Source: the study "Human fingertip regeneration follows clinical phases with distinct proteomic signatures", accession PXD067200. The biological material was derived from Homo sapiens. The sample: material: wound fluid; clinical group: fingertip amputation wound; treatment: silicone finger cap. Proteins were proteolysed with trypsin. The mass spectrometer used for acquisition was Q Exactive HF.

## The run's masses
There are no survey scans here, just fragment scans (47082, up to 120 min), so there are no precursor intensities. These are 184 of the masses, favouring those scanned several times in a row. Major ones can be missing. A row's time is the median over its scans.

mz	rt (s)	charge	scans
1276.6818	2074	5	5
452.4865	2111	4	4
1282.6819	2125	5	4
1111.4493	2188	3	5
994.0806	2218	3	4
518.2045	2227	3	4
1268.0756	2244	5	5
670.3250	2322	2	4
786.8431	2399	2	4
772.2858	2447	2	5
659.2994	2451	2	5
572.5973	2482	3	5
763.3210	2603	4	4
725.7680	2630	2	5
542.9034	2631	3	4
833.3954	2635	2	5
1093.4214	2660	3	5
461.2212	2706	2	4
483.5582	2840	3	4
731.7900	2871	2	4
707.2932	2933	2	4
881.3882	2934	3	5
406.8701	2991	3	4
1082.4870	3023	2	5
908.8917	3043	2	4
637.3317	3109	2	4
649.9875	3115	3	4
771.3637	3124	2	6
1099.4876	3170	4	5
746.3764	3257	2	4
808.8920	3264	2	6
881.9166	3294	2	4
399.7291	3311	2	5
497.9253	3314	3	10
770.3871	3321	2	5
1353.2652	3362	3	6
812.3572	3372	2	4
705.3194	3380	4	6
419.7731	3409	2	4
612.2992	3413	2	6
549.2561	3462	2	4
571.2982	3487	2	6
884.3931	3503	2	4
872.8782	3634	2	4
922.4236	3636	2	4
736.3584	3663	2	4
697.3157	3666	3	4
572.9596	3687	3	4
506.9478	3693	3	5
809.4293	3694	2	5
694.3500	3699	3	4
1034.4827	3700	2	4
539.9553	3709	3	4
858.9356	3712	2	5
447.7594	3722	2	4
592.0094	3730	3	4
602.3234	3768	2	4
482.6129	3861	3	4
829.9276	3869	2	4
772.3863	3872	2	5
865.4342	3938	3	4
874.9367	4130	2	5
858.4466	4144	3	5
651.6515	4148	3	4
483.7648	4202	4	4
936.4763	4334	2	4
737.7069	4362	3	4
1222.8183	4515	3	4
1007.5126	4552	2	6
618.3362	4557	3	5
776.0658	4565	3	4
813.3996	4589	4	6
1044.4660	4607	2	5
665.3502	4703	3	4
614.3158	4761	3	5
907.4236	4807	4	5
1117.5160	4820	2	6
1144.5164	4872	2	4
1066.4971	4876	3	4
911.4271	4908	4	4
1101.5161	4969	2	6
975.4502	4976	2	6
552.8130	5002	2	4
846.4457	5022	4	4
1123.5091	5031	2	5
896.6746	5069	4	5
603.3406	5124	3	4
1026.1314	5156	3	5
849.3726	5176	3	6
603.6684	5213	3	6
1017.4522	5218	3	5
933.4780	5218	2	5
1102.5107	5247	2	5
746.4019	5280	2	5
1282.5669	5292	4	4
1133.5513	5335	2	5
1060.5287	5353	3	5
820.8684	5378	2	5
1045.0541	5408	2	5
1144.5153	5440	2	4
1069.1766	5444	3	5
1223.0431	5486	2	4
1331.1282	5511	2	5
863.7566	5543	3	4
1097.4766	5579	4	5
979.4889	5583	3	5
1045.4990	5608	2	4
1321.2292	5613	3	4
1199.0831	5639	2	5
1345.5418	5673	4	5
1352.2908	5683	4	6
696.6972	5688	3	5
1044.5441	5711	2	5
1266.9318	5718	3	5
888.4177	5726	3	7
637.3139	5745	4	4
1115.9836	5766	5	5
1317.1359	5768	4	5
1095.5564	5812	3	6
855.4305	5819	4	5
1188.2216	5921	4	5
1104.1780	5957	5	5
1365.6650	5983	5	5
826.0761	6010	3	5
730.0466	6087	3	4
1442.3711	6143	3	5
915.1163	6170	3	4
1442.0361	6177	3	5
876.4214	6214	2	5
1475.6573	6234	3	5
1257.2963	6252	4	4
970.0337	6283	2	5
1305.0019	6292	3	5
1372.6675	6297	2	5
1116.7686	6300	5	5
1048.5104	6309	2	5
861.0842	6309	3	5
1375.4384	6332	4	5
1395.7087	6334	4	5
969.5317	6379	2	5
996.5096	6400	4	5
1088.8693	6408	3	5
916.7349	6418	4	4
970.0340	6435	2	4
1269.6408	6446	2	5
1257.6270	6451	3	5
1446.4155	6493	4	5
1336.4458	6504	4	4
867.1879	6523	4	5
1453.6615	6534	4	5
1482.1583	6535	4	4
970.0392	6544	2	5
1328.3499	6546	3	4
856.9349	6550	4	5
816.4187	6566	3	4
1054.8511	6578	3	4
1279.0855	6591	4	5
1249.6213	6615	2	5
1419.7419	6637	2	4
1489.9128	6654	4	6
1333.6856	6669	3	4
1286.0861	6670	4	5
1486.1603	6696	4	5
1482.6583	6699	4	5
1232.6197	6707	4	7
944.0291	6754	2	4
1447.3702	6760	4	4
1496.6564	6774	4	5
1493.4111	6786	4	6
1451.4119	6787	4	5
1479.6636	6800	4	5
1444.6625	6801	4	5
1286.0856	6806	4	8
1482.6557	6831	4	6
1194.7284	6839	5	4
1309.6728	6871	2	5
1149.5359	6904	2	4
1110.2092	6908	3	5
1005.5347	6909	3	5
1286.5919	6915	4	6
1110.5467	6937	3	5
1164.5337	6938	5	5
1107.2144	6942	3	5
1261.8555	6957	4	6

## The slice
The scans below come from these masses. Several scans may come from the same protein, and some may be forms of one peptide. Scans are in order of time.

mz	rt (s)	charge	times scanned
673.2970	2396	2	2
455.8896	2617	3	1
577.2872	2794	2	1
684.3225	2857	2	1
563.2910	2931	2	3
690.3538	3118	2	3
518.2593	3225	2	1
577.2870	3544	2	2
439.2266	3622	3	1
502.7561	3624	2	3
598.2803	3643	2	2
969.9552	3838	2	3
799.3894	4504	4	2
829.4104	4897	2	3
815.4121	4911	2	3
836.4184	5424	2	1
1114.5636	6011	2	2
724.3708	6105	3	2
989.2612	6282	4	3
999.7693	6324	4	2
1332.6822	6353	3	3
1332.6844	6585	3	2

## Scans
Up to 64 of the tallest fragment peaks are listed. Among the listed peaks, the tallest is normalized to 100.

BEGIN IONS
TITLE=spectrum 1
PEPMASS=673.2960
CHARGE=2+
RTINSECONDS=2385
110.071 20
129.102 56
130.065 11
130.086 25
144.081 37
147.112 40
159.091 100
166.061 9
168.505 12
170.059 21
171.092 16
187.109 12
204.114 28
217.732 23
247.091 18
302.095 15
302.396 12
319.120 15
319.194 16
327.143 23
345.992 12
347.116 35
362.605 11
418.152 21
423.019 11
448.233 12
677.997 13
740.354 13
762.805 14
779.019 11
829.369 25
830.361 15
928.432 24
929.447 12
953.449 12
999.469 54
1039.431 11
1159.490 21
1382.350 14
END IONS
Top candidate: WC[+57.0215]AVS[+27.9949]EHEATK, fairly confident, 85%; else other, doubtful, 15%
From: Serotransferrin (TF, P02787)
Peak assignments: {"159.091": "imm. W", "129.102": "y1-H2O", "999.469": "y9", "147.112": "y1", "347.116": "b2", "130.086": "y1-NH3", "829.369": "y7", "928.432": "y8", "418.152": "b3", "1159.490": "y10", "110.071": "imm. H", "319.194": "y3", "319.120": "a2", "448.233": "y4"}

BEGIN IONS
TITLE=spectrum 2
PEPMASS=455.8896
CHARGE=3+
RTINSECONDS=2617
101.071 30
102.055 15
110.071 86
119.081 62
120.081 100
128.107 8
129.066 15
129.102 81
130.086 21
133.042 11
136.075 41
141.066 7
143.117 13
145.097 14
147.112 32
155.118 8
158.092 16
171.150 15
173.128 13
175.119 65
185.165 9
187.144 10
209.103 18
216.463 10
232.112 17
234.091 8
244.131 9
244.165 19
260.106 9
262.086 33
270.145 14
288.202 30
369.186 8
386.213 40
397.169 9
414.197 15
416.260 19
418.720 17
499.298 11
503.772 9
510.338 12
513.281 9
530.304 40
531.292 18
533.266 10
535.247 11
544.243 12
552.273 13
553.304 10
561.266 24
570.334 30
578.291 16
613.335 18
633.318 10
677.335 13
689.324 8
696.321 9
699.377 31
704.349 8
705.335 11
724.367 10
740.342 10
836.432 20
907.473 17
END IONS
Top candidate: [+26.0157]-KDSGFQM[+15.9949]NQLR, leaning, 80%; else other, doubtful, 20%
From: Serotransferrin (TF, P02787), if the peptide is right
Peak assignments: {"120.081": "imm. F", "175.119": "y1", "530.304": "y4", "288.202": "y2", "101.071": "imm. Q", "561.266": "b5", "416.260": "y3", "158.092": "y1-NH3", "414.197": "b4", "270.145": "b2", "677.335": "y5", "544.243": "b5-NH3", "397.169": "b4-NH3", "513.281": "y4-NH3", "155.118": "b1", "689.324": "b6"}

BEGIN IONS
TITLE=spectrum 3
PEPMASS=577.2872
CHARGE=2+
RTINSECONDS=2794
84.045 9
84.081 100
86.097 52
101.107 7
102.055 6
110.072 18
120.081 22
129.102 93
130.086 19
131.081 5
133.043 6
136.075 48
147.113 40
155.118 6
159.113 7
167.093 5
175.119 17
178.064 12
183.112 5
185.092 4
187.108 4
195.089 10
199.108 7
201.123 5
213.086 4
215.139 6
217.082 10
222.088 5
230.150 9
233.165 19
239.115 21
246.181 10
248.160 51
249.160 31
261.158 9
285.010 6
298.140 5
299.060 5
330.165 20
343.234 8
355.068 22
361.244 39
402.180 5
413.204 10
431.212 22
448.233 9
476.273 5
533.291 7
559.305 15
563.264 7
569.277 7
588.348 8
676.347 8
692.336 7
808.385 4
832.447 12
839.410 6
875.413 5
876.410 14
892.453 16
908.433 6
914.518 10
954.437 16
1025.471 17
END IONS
Top candidate: KAS[+27.9949]YLDC[+57.0215]IR, fairly confident, 90%
From: Serotransferrin (TF, P02787)
Peak assignments: {"84.081": "imm. K-NH3", "86.097": "imm. L/I", "136.075": "imm. Y", "431.212": "y3-NH3", "330.165": "y5-NH3^2+", "175.119": "y1", "1025.471": "y8", "954.437": "y7", "448.233": "y3", "676.347": "y5", "101.107": "a1", "563.264": "y4", "133.043": "imm. C(cam)", "839.410": "y6", "183.112": "b2-NH3", "298.140": "b3-NH3"}

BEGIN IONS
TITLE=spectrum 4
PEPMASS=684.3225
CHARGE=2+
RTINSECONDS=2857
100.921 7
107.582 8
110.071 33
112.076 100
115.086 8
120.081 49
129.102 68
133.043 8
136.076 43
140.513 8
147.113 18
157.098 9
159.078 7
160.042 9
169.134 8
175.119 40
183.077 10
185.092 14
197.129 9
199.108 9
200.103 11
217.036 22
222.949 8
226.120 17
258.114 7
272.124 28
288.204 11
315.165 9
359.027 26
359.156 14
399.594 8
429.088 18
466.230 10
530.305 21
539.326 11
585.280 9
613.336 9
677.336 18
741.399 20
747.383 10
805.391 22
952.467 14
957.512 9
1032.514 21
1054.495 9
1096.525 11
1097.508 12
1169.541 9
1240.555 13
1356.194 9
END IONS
Top candidate: K[+27.9949]DSGFQM[+15.9949]NQLR, tentative, 50%; else [+27.9949]-KDSGFQM[+15.9949]NQLR, doubtful, 35%; else other, doubtful, 15%
From: Serotransferrin (TF, P02787)
Peak assignments under the best match: {"129.102": "a1", "120.081": "imm. F", "175.119": "y1", "272.124": "b2", "805.391": "y6", "530.305": "y4", "741.399": "y6-CH4SO", "677.336": "y5", "952.467": "y7", "359.156": "b3", "288.204": "y2", "1096.525": "y9"}

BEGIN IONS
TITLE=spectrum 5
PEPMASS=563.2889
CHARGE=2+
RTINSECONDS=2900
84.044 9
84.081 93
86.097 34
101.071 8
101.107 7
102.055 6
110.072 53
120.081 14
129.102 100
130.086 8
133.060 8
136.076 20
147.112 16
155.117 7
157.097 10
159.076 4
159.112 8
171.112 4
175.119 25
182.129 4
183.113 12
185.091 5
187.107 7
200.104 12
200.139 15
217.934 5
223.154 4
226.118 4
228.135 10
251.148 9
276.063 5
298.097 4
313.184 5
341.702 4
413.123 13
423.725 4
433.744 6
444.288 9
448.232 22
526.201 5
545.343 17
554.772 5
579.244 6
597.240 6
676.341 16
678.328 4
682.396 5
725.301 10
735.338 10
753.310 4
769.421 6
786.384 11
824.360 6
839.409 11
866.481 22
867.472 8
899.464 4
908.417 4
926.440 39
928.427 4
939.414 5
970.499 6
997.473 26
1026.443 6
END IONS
Relative to scan 3, the neutral mass is about 28.00 Da lighter. The peaks in common include that scan's y1, y3, y5 and y6. Shifted by that mass: that scan's y7 to 926.440, y8 to 997.473.
Top candidate: KASYLDC[+57.0215]IR, confident, 99%
From: Serotransferrin (TF, P02787)
Peak assignments: {"84.081": "imm. K-NH3", "926.440": "y7", "86.097": "imm. L/I", "997.473": "y8", "175.119": "y1", "448.232": "y3", "136.076": "imm. Y", "676.341": "y5", "200.139": "b2", "183.113": "b2-NH3", "839.409": "y6", "101.107": "a1", "554.772": "precursor-NH3^2+", "908.417": "y7-H2O", "182.129": "b2-H2O"}
Looks chimeric with: DC[+57.0215]HLAQVPSHTVVAR (3+, m/z 563.96): b2 276.063, b3 413.123, y5 545.343, b5 597.240, y6 682.396, b6 725.301, y8 866.481

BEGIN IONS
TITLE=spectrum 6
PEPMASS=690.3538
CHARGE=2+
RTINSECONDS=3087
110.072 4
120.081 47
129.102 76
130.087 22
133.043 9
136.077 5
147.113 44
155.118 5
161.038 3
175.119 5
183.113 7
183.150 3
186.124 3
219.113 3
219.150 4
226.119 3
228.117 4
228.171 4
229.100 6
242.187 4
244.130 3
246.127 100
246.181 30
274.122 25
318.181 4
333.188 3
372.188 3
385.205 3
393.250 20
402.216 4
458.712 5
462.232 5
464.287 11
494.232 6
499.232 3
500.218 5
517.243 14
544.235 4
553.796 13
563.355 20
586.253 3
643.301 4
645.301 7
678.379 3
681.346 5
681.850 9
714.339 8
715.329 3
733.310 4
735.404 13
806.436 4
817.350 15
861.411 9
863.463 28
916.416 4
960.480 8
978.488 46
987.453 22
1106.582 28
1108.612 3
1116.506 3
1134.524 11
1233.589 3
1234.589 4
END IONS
Top candidate: C[+57.0215]LKDGAGDVAFVK, confident, 99%
From: Serotransferrin (TF, P02787)
Peak assignments: {"246.127": "a2", "129.102": "y1-H2O", "120.081": "imm. F", "978.488": "y10", "147.113": "y1", "246.181": "y2", "863.463": "y9", "1106.582": "y11", "274.122": "b2", "987.453": "b10", "130.087": "y1-NH3", "563.355": "y5", "393.250": "y3", "817.350": "b8", "517.243": "b4", "553.796": "y11^2+", "735.404": "y7", "464.287": "y4", "1134.524": "b11", "133.043": "a1", "960.480": "y10-H2O", "645.301": "b6", "494.232": "b10^2+", "681.346": "precursor-H2O^2+", "458.712": "b9^2+", "500.218": "b4-NH3", "806.436": "y8", "1234.589": "b12 iso1", "916.416": "b9", "402.216": "b3", "228.171": "y2-H2O", "318.181": "internal VAF", "242.187": "internal LK", "1233.589": "b12", "499.232": "b4-H2O", "244.130": "internal KD", "678.379": "y6", "219.113": "internal AF", "372.188": "internal KDGA", "1116.506": "b11-H2O"}

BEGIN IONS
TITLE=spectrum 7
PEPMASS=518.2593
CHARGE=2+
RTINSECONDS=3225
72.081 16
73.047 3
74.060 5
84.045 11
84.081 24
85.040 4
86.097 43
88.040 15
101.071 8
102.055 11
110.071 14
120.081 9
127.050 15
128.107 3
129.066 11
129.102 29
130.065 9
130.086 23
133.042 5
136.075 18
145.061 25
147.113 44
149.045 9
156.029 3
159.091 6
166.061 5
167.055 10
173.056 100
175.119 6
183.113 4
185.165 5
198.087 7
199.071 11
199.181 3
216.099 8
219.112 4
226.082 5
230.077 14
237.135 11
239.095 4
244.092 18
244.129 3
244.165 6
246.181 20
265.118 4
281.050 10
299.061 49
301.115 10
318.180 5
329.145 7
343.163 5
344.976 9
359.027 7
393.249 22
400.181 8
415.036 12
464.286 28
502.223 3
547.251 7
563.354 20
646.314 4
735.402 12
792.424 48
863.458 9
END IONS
Against scan 6, the neutral mass is about 344.19 Da lighter. Shared peaks include that scan's y1, y2, y3, y4 and y5. Moved by the same mass: that scan's b4 to 173.056 (b2 here), b6 to 301.115 (b4 here).
Top candidate: DGAGD[+57.0215]VAFVK, leaning, 75%; else other, doubtful, 25%
From: Serotransferrin (TF, P02787), if the peptide is right
Peak assignments: {"173.056": "b2", "792.424": "y7", "147.113": "y1", "129.102": "y1-H2O", "464.286": "y4", "145.061": "a2", "84.081": "imm. K-NH3", "130.086": "y1-NH3", "393.249": "y3", "563.354": "y5", "246.181": "y2", "244.092": "b3", "72.081": "imm. V", "88.040": "a1", "230.077": "internal GD[+57.0215]", "735.402": "y6", "129.066": "internal GA", "301.115": "b4", "120.081": "imm. F", "863.458": "y8", "400.181": "internal AGD[+57.0215]V", "216.099": "a3", "101.071": "internal GA-CO", "329.145": "internal GD[+57.0215]V", "318.180": "internal VAF", "226.082": "b3-H2O", "343.163": "internal D[+57.0215]VA", "219.112": "internal AF"}

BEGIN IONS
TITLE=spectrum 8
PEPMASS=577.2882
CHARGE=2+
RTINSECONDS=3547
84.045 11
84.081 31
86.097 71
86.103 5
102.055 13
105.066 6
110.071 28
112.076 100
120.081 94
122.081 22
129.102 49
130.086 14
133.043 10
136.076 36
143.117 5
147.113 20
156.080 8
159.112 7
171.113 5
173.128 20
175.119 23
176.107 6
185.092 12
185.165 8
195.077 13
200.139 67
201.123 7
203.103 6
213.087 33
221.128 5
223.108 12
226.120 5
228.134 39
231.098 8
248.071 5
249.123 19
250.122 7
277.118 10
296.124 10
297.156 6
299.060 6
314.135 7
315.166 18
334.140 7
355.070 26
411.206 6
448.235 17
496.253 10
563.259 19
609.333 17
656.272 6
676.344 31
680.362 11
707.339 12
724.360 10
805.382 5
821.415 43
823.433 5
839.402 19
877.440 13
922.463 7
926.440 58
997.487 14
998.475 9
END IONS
The same precursor as scan 3, but 13 min later. A modification may sit on another residue here, which would move the fragments between the two sites. Recurring here: scan 3's y1, y3, y4, y5 and y6.
Top candidate: K[+27.9949]ASYLDC[+57.0215]IR, fairly confident, 90%
From: Serotransferrin (TF, P02787)
Peak assignments: {"86.097": "imm. L/I", "200.139": "a2", "926.440": "y7", "129.102": "a1", "228.134": "b2", "136.076": "imm. Y", "676.344": "y5", "175.119": "y1", "563.259": "y4", "839.402": "y6", "315.166": "b3", "448.235": "y3", "997.487": "y8", "133.043": "imm. C(cam)", "297.156": "b3-H2O", "411.206": "y6-H2O^2+"}

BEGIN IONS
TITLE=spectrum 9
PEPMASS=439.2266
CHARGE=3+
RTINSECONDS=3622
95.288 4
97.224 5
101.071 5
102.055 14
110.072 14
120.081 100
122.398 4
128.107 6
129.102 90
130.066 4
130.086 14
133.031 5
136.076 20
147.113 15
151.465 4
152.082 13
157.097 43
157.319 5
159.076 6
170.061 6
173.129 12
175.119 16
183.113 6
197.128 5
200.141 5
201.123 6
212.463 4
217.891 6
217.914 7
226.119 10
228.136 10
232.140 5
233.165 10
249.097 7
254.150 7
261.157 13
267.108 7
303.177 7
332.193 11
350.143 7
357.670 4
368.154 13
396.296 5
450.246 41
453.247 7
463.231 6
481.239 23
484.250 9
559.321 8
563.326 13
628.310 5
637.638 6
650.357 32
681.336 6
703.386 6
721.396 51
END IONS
Top candidate: [+42.0106]-HSTIFENLANK, fairly confident, 85%; else other, doubtful, 15%
From: Serotransferrin (TF, P02787)
Peak assignments: {"120.081": "imm. F", "129.102": "y1-H2O", "481.239": "b4", "147.113": "y1", "110.072": "imm. H", "102.055": "imm. E", "130.086": "y1-NH3", "152.082": "a1", "368.154": "b3", "261.157": "y2", "332.193": "y3", "559.321": "y5", "350.143": "b3-H2O", "267.108": "b2", "249.097": "b2-H2O", "453.247": "a4", "463.231": "b4-H2O", "628.310": "b5"}

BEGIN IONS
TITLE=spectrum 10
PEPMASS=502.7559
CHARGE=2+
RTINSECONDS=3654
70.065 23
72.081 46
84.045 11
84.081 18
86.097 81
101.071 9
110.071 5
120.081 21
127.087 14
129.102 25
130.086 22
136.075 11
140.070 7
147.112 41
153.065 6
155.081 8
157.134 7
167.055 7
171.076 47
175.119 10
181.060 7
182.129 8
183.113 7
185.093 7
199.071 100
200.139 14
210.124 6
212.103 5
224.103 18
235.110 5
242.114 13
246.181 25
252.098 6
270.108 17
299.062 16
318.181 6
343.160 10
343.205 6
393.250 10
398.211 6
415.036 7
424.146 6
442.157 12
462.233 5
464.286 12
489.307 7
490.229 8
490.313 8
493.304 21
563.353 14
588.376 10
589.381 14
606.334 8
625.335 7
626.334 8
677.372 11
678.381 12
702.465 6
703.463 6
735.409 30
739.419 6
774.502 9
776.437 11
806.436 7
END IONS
Compared with scan 6, this peptide measures about 375.20 Da lighter. Shared peaks include that scan's y1, y2, y3, y4, y5, y6, y7 and y8. Shifted by that mass: that scan's b6 to 270.108 (b3 here), b8 to 442.157 (b5 here).
Top candidate: [+26.0157]-DGAGDVAFVK, fairly confident, 85%; else other, doubtful, 15%
From: Serotransferrin (TF, P02787)
Peak assignments: {"199.071": "b2", "171.076": "a2", "72.081": "imm. V", "147.112": "y1", "735.409": "y7", "129.102": "y1-H2O", "246.181": "y2", "130.086": "y1-NH3", "120.081": "imm. F", "84.081": "imm. K-NH3", "270.108": "b3", "563.353": "y5", "242.114": "a3", "442.157": "b5", "464.286": "y4", "678.381": "y6", "343.160": "internal AGDV", "393.250": "y3", "806.436": "y8", "181.060": "b2-H2O", "424.146": "b5-H2O", "318.181": "internal VAF", "252.098": "b3-H2O"}

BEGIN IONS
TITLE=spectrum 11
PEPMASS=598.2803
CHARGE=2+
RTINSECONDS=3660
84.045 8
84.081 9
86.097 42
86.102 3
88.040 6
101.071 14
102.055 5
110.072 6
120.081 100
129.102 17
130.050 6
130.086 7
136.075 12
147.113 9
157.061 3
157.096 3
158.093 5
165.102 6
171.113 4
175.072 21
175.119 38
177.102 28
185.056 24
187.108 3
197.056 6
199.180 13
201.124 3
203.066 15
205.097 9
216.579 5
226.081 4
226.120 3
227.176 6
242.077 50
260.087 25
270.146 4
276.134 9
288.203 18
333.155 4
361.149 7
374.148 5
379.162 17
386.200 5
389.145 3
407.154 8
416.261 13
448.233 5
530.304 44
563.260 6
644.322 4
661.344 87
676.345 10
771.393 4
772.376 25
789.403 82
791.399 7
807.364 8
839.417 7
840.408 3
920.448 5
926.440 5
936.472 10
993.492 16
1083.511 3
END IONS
Top candidate: DSGFQMNQLR, confident, 99%
From: Serotransferrin (TF, P02787)
Peak assignments: {"120.081": "imm. F", "661.344": "y5", "789.403": "y6", "242.077": "b3-H2O", "530.304": "y4", "86.097": "imm. L/I", "175.119": "y1", "177.102": "internal GF-CO", "260.087": "b3", "772.376": "y6-NH3", "185.056": "b2-H2O", "175.072": "a2", "288.203": "y2", "379.162": "a4", "993.492": "y8", "203.066": "b2", "101.071": "imm. Q", "416.261": "y3", "936.472": "y7", "205.097": "internal GF", "276.134": "internal FQ", "407.154": "b4", "84.045": "imm. Q-NH3", "88.040": "a1", "158.093": "y1-NH3", "374.148": "internal QMN", "644.322": "y5-NH3", "333.155": "internal GFQ", "389.145": "b4-H2O"}

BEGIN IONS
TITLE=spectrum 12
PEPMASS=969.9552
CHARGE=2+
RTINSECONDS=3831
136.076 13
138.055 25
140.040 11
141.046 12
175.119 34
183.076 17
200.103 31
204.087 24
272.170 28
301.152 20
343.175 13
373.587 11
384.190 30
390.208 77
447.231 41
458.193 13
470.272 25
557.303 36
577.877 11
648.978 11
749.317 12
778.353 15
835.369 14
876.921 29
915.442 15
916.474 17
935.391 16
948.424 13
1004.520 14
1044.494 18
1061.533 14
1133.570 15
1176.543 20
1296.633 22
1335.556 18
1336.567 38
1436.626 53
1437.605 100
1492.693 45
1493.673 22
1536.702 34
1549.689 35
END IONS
Top candidate: ADRD[+57.0215]QYELLC[+57.0215]LDNTR, tentative, 60%; else ADRDQYE[+57.0215]LLC[+57.0215]LDNTR, doubtful, 10%; else other, doubtful, 30%
From: Serotransferrin (TF, P02787), if the peptide is right
Peak assignments under the best match: {"390.208": "y3", "1549.689": "b12", "175.119": "y1", "876.921": "y13^2+", "1296.633": "y10", "935.391": "b7", "778.353": "y6", "1133.570": "y9", "1004.520": "y8", "343.175": "b3", "136.076": "imm. Y"}

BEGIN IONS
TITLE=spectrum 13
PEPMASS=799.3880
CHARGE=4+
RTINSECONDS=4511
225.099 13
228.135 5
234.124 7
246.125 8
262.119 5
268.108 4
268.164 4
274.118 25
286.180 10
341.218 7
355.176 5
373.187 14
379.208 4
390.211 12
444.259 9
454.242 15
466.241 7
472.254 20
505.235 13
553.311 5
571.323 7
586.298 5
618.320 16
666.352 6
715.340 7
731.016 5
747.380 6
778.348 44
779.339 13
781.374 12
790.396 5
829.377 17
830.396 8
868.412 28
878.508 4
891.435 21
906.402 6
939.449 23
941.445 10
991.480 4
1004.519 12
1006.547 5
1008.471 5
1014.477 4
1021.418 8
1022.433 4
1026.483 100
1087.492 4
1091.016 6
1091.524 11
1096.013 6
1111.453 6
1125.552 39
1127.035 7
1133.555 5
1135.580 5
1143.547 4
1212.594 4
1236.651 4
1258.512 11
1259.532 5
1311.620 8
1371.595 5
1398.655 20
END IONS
Top candidate: HSTIFENLANK[+58.0055]ADRDQYELLC[+57.0215]LDNTR, leaning, 70%; else other, doubtful, 30%
From: Serotransferrin (TF, P02787), if the peptide is right
Peak assignments: {"778.348": "y6", "891.435": "y7", "829.377": "b7", "618.320": "y5", "373.187": "y3-NH3", "225.099": "b2", "505.235": "y4", "1004.519": "y8", "390.211": "y3", "1091.524": "y17^2+", "941.445": "y15^2+", "1127.035": "y18^2+", "715.340": "b6", "1096.013": "b18^2+", "1133.555": "y9", "586.298": "b5", "731.016": "b18^3+", "1143.547": "b19-H2O^2+", "1087.492": "b18-NH3^2+"}

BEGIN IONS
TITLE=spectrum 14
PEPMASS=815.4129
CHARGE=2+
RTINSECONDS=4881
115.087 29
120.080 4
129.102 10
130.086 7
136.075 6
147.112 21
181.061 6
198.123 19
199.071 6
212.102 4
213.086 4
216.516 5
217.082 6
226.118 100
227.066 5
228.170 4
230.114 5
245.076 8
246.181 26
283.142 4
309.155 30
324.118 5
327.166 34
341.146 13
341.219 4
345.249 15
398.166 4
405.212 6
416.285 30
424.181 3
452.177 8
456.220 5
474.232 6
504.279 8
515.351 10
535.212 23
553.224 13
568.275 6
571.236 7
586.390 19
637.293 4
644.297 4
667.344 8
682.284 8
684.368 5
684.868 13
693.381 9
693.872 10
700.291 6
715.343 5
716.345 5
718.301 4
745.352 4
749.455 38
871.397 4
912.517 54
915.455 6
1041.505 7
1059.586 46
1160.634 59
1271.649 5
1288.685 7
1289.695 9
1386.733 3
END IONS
Top candidate: EDPQTFYYAVAVVK, confident, 99%
From: Serotransferrin (TF, P02787)
Peak assignments: {"226.118": "internal PQ", "1160.634": "y10", "912.517": "y8", "1059.586": "y9", "749.455": "y7", "327.166": "internal PQT", "416.285": "y4", "309.155": "internal PQT-H2O", "246.181": "y2", "147.112": "y1", "586.390": "y6", "198.123": "internal PQ-CO", "345.249": "y3", "684.868": "y12-NH3^2+", "341.146": "internal DPQ", "553.224": "b5-H2O", "515.351": "y5", "129.102": "y1-H2O", "693.381": "y12^2+", "1289.695": "y11 iso1", "245.076": "b2", "452.177": "b4-H2O", "1288.685": "y11", "130.086": "y1-NH3", "571.236": "b5", "700.291": "b6-H2O", "474.232": "internal PQTF", "405.212": "internal YAVA", "136.075": "imm. Y", "217.082": "a2", "684.368": "y12-H2O^2+", "230.114": "internal QT", "227.066": "b2-H2O", "324.118": "b3-H2O", "341.219": "internal AVAV", "718.301": "b6", "120.080": "imm. F", "637.293": "internal PQTFY", "212.102": "internal QT-H2O", "228.170": "y2-H2O", "213.086": "internal DP"}

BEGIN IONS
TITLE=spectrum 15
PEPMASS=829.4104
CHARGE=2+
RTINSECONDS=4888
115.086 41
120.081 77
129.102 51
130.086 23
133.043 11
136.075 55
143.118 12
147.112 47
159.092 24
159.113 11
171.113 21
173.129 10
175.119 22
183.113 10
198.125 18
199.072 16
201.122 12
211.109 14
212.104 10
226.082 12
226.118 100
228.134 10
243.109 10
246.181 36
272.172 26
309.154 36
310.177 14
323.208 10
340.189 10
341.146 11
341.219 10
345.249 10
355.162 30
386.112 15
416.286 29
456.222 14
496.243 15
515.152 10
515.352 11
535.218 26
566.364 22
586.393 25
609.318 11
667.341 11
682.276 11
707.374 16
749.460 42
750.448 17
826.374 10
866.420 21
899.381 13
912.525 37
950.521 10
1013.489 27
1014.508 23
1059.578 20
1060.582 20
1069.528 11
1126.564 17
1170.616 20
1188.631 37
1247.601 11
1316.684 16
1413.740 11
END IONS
Compared with scan 14, this peptide measures about 27.99 Da heavier. The peaks in common include that scan's y2, y3, y4, y5, y6, y7, y8 and y9. Moved by the same mass, divided by the ion's charge: that scan's y10 to 1188.631, y11 to 1316.684, y12^2+ to 707.374.
Top candidate: EDPQT[+27.9949]FYYAVAVVK, fairly confident, 90%
From: Serotransferrin (TF, P02787)
Peak assignments: {"120.081": "imm. F", "136.075": "imm. Y", "129.102": "y1-H2O", "147.112": "y1", "749.460": "y7", "1188.631": "y10", "912.525": "y8", "246.181": "y2", "355.162": "internal PQT[+27.9949]", "416.286": "y4", "586.393": "y6", "130.086": "y1-NH3", "1060.582": "y9 iso1", "1059.578": "y9", "1170.616": "y10-H2O", "707.374": "y12^2+", "1316.684": "y11", "341.146": "internal DPQ", "515.352": "y5", "1413.740": "y12", "341.219": "internal AVAV", "345.249": "y3"}

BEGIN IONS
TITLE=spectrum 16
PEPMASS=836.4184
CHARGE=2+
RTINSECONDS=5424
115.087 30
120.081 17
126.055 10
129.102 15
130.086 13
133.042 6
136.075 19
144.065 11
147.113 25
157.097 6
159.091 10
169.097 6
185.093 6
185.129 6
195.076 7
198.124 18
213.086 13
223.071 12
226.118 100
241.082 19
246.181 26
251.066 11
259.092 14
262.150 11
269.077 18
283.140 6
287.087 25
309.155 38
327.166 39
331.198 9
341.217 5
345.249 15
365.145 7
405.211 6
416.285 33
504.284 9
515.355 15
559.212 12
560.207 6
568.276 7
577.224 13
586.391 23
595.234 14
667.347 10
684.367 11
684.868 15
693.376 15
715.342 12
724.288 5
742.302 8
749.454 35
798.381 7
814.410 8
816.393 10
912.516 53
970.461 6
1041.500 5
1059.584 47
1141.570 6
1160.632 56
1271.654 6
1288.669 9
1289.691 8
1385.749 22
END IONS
Compared with scan 14, this peptide measures about 42.01 Da heavier. Recurring here: that scan's y4, y5, y6, y7, y8, y9, y10 and y12^2+. Moved by the same mass: scan 14's b2 to 287.087.
Top candidate: [+42.0106]-EDPQTFYYAVAVVK, leaning, 80%; else other, doubtful, 20%
From: Serotransferrin (TF, P02787), if the peptide is right
Peak assignments: {"226.118": "internal PQ", "1160.632": "y10", "912.516": "y8", "1059.584": "y9", "327.166": "internal PQT", "309.155": "internal PQT-H2O", "749.454": "y7", "416.285": "y4", "246.181": "y2", "147.113": "y1", "287.087": "b2", "586.391": "y6", "1385.749": "y12", "136.075": "imm. Y", "198.124": "internal PQ-CO", "269.077": "b2-H2O", "120.081": "imm. F", "129.102": "y1-H2O", "345.249": "y3", "693.376": "y12^2+", "515.355": "y5", "684.868": "y12-NH3^2+", "259.092": "a2", "595.234": "b5-H2O", "130.086": "y1-NH3", "213.086": "internal DP", "144.065": "a1", "684.367": "y12-H2O^2+", "742.302": "b6-H2O", "405.211": "internal YAVA", "185.093": "internal DP-CO", "1271.654": "y11-NH3", "341.217": "internal AVAV"}

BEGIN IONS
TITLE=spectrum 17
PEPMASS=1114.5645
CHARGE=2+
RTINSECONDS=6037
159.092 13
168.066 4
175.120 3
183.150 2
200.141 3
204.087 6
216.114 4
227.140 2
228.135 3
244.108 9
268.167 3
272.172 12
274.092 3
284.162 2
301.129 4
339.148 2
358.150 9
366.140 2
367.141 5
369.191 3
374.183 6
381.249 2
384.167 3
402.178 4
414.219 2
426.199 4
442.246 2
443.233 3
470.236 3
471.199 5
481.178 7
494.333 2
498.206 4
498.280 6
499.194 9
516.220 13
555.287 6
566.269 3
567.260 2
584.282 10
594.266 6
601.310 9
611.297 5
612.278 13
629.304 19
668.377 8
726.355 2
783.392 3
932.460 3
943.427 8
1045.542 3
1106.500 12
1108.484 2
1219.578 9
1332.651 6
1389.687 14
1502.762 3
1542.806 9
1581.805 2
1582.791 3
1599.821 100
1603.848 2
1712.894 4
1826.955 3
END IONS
Top candidate: SAGWNIPIGLLYC[+57.0215]DLPE[+57.0215]PR, leaning, 75%; else other, doubtful, 25%
From: Serotransferrin (TF, P02787), if the peptide is right
Peak assignments: {"1599.821": "y13", "629.304": "b6", "1389.687": "y11", "159.092": "imm. W", "612.278": "b6-NH3", "516.220": "b5", "272.172": "y2", "1106.500": "y8", "358.150": "internal GWN", "1219.578": "y9", "499.194": "b5-NH3", "244.108": "internal GW", "601.310": "a6", "668.377": "y5", "943.427": "y7", "374.183": "a4", "1332.651": "y10", "555.287": "y4", "611.297": "b6-H2O", "1712.894": "y14", "301.129": "internal WN", "498.206": "b5-H2O", "402.178": "b4", "216.114": "internal GW-CO", "200.141": "internal NI-CO", "1582.791": "y13-NH3", "1826.955": "y15", "228.135": "internal NI", "1502.762": "y12", "268.167": "internal PIG", "384.167": "b4-H2O", "175.120": "y1", "783.392": "y6", "381.249": "internal IPIG", "726.355": "b7", "494.333": "internal PIGLL", "1581.805": "y13-H2O"}

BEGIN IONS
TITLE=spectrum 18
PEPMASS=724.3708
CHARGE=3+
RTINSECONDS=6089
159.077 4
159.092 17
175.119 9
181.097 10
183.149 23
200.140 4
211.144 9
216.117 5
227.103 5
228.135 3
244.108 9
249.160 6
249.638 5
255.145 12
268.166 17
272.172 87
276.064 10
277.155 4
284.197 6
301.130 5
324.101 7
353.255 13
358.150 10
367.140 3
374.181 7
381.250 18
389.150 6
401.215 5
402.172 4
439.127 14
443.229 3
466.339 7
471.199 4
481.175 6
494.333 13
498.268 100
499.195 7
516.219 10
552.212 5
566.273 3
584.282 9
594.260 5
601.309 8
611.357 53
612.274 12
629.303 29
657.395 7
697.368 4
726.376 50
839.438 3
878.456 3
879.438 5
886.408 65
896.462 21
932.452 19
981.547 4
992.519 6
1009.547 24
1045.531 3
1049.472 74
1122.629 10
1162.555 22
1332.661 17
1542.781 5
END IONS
Top candidate: SAGWNIPIGLLYC[+57.0215]DLPEPR, confident, 99%
From: Serotransferrin (TF, P02787)
Peak assignments: {"498.268": "y4", "272.172": "y2", "1049.472": "y8", "886.408": "y7", "611.357": "y5", "726.376": "y6", "629.303": "b6", "1009.547": "b10", "183.149": "internal IP-CO", "1162.555": "y9", "896.462": "b9", "381.250": "internal IPIG", "159.092": "imm. W", "1332.661": "y11", "268.166": "internal PIG", "439.127": "internal YC[+57.0215]D", "494.333": "internal PIGLL", "612.274": "b6-NH3", "255.145": "y2-NH3", "276.064": "internal C[+57.0215]D", "358.150": "internal GWN", "1122.629": "b11", "516.219": "b5", "244.108": "internal GW", "211.144": "internal IP", "175.119": "y1", "601.309": "a6", "499.195": "b5-NH3", "657.395": "internal PIGLLY", "324.101": "internal YC[+57.0215]", "374.181": "a4", "284.197": "internal IGL", "249.160": "internal LY-CO", "992.519": "b10-NH3", "389.150": "internal C[+57.0215]DL", "401.215": "y3", "552.212": "internal LYC[+57.0215]D", "879.438": "b9-NH3", "301.130": "internal WN", "249.638": "y4^2+", "227.103": "internal PE", "159.077": "b2", "200.140": "internal NI-CO", "402.172": "b4", "981.547": "a10", "277.155": "internal LY", "839.438": "b8", "228.135": "internal NI", "878.456": "b9-H2O"}

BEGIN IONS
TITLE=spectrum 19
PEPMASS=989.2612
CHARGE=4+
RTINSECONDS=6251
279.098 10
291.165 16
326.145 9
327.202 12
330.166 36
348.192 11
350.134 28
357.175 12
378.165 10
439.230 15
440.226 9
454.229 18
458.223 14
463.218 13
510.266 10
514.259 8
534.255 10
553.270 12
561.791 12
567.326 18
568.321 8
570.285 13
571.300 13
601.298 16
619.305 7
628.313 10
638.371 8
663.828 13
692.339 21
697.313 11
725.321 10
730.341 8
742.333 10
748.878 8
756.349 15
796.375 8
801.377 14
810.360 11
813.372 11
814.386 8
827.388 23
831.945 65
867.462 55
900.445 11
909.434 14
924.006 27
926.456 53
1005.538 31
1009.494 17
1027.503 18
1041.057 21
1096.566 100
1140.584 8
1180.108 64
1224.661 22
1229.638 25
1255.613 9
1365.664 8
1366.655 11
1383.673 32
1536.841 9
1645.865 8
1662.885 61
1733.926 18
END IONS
Top candidate: AIAANEADAVTLDAGLVYDAYLAPNNLKPVVAEFYGSK, confident, 99%
From: Serotransferrin (TF, P02787)
Peak assignments: {"1096.566": "y10", "831.945": "y15^2+", "1180.108": "y21^2+", "1662.885": "y15", "867.462": "y16^2+", "926.456": "b10", "330.166": "internal TLD", "1383.673": "b15", "1005.538": "y18^2+", "350.134": "internal YDA", "924.006": "y17^2+", "1229.638": "y22^2+", "827.388": "b9", "1224.661": "y11", "1041.057": "y19^2+", "1733.926": "y16", "454.229": "y4", "1027.503": "b11", "567.326": "internal PNNLK", "1009.494": "b11-H2O", "601.298": "y5", "291.165": "y3", "756.349": "b8", "439.230": "internal PNNL", "909.434": "b10-NH3", "801.377": "y7", "463.218": "internal DAYL", "570.285": "b6", "357.175": "internal ADAV", "327.202": "b4", "810.360": "b9-NH3", "900.445": "y8", "348.192": "internal AYL", "1366.655": "b15-NH3", "279.098": "internal YD", "378.165": "internal VYD", "326.145": "internal PNN", "1255.613": "b13", "1365.664": "b15-H2O", "730.341": "y6", "1645.865": "y15-NH3", "1140.584": "b12"}

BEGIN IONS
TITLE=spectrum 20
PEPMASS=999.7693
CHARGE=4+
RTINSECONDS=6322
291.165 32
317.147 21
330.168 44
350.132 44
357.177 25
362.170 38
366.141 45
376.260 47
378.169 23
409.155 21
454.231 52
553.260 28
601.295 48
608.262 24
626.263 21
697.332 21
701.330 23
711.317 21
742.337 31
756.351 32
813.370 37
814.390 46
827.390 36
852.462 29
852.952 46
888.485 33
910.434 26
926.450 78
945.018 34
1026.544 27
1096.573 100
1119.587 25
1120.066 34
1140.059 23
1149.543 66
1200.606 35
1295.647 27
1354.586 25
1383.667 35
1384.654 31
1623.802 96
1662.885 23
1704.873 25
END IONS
Top candidate: no confident match

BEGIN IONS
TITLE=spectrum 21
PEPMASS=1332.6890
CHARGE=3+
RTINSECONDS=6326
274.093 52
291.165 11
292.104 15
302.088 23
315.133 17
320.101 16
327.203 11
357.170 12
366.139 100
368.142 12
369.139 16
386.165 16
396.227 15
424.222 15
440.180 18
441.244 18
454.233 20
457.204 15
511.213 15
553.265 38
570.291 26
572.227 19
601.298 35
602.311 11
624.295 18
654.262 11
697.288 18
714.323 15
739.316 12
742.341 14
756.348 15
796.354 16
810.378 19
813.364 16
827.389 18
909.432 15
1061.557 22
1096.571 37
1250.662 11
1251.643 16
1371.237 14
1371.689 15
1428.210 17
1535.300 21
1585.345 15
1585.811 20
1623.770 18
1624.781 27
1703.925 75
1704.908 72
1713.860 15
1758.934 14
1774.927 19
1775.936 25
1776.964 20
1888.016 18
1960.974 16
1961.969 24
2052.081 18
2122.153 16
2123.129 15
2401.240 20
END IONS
Top candidate: no reliable match

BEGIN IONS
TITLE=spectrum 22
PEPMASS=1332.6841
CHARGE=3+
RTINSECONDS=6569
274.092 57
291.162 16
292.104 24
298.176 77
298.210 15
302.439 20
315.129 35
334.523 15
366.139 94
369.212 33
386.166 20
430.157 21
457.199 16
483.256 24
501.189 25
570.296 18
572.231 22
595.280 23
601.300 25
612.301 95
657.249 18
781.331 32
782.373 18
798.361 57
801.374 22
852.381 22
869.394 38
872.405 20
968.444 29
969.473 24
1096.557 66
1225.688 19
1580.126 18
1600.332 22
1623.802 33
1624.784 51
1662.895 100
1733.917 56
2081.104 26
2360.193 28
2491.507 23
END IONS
Top candidate: [+42.0106]-AIAANEADAVTLDAGLVYDAYLAPNNLKPVVAEFYGSK, doubtful, 35%; else other, leaning, 65%
From: Serotransferrin (TF, P02787), if the peptide is right
Peak assignments: {"1662.895": "y15", "612.301": "b6", "298.176": "b3", "1096.557": "y10", "798.361": "b8", "1733.917": "y16", "869.394": "b9", "315.129": "internal ANE", "369.212": "b4", "781.331": "b8-NH3", "2081.104": "y19", "601.300": "y5", "483.256": "b5", "852.381": "b9-NH3", "801.374": "y7", "430.157": "internal NEAD", "386.166": "internal AANE", "291.162": "y3"}

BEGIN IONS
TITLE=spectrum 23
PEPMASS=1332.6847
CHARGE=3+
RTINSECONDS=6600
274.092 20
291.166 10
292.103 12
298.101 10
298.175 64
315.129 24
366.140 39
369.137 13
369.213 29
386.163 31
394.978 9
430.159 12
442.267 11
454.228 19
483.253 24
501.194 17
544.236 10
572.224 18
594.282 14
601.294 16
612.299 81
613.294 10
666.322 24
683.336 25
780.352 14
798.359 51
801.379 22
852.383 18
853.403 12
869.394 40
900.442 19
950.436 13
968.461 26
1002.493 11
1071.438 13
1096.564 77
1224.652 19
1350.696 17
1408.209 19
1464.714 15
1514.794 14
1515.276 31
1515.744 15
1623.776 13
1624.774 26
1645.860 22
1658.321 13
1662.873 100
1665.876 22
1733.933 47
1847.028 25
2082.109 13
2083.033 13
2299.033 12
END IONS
Top candidate: [+42.0106]-AIAANEADAVTLDAGLVYDAYLAPNNLKPVVAEFYGSK, tentative, 40%; else other, tentative, 60%
From: Serotransferrin (TF, P02787), if the peptide is right
Peak assignments: {"1662.873": "y15", "612.299": "b6", "1096.564": "y10", "298.175": "b3", "798.359": "b8", "1733.933": "y16", "869.394": "b9", "386.163": "internal AANE", "369.213": "b4", "968.461": "b10", "1847.028": "y17", "683.336": "b7", "483.253": "b5", "315.129": "internal ANE", "666.322": "b7-NH3", "1645.860": "y15-NH3", "801.379": "y7", "1224.652": "y11", "900.442": "y8", "454.228": "y4", "852.383": "b9-NH3", "601.294": "y5", "1514.794": "y28^2+", "594.282": "b6-H2O", "780.352": "b8-H2O", "291.166": "y3"}

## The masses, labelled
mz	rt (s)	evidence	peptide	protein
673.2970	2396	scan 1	WC[+57.0215]AVS[+27.9949]EHEATK	TF
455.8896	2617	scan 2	[+26.0157]-KDSGFQM[+15.9949]NQLR (uncertain)	TF, if the peptide is right
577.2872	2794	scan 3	KAS[+27.9949]YLDC[+57.0215]IR	TF
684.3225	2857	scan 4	K[+27.9949]DSGFQM[+15.9949]NQLR (site uncertain)	TF
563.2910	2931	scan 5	KASYLDC[+57.0215]IR	TF
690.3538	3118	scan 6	C[+57.0215]LKDGAGDVAFVK	TF
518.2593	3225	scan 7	DGAGD[+57.0215]VAFVK (uncertain)	TF, if the peptide is right
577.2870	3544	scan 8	K[+27.9949]ASYLDC[+57.0215]IR	TF
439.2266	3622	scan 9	[+42.0106]-HSTIFENLANK	TF
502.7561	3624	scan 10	[+26.0157]-DGAGDVAFVK	TF
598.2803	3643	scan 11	DSGFQMNQLR	TF
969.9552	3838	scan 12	ADRD[+57.0215]QYELLC[+57.0215]LDNTR (uncertain)	TF, if the peptide is right
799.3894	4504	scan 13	HSTIFENLANK[+58.0055]ADRDQYELLC[+57.0215]LDNTR (uncertain)	TF, if the peptide is right
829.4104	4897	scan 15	EDPQT[+27.9949]FYYAVAVVK	TF
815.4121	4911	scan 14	EDPQTFYYAVAVVK	TF
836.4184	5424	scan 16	[+42.0106]-EDPQTFYYAVAVVK (uncertain)	TF, if the peptide is right
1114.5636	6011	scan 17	SAGWNIPIGLLYC[+57.0215]DLPE[+57.0215]PR (uncertain)	TF, if the peptide is right
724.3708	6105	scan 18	SAGWNIPIGLLYC[+57.0215]DLPEPR	TF
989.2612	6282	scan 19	AIAANEADAVTLDAGLVYDAYLAPNNLKPVVAEFYGSK	TF
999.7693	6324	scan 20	unlabelled	-
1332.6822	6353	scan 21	unlabelled	-
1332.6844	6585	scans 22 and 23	[+42.0106]-AIAANEADAVTLDAGLVYDAYLAPNNLKPVVAEFYGSK (only a guess)	TF, if the peptide is right

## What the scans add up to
- Scans 1, 3, 4, 5, 6, 8, 9, 10, 11, 14, 15, 18 and 19: 10 peptides of Serotransferrin (TF, P02787). These scans cover residues 27-37, 61-132, 144-162 and 213-236 of its 698 residues. Scans 2, 7, 12, 13, 16, 17, 22 and 23 may belong here too.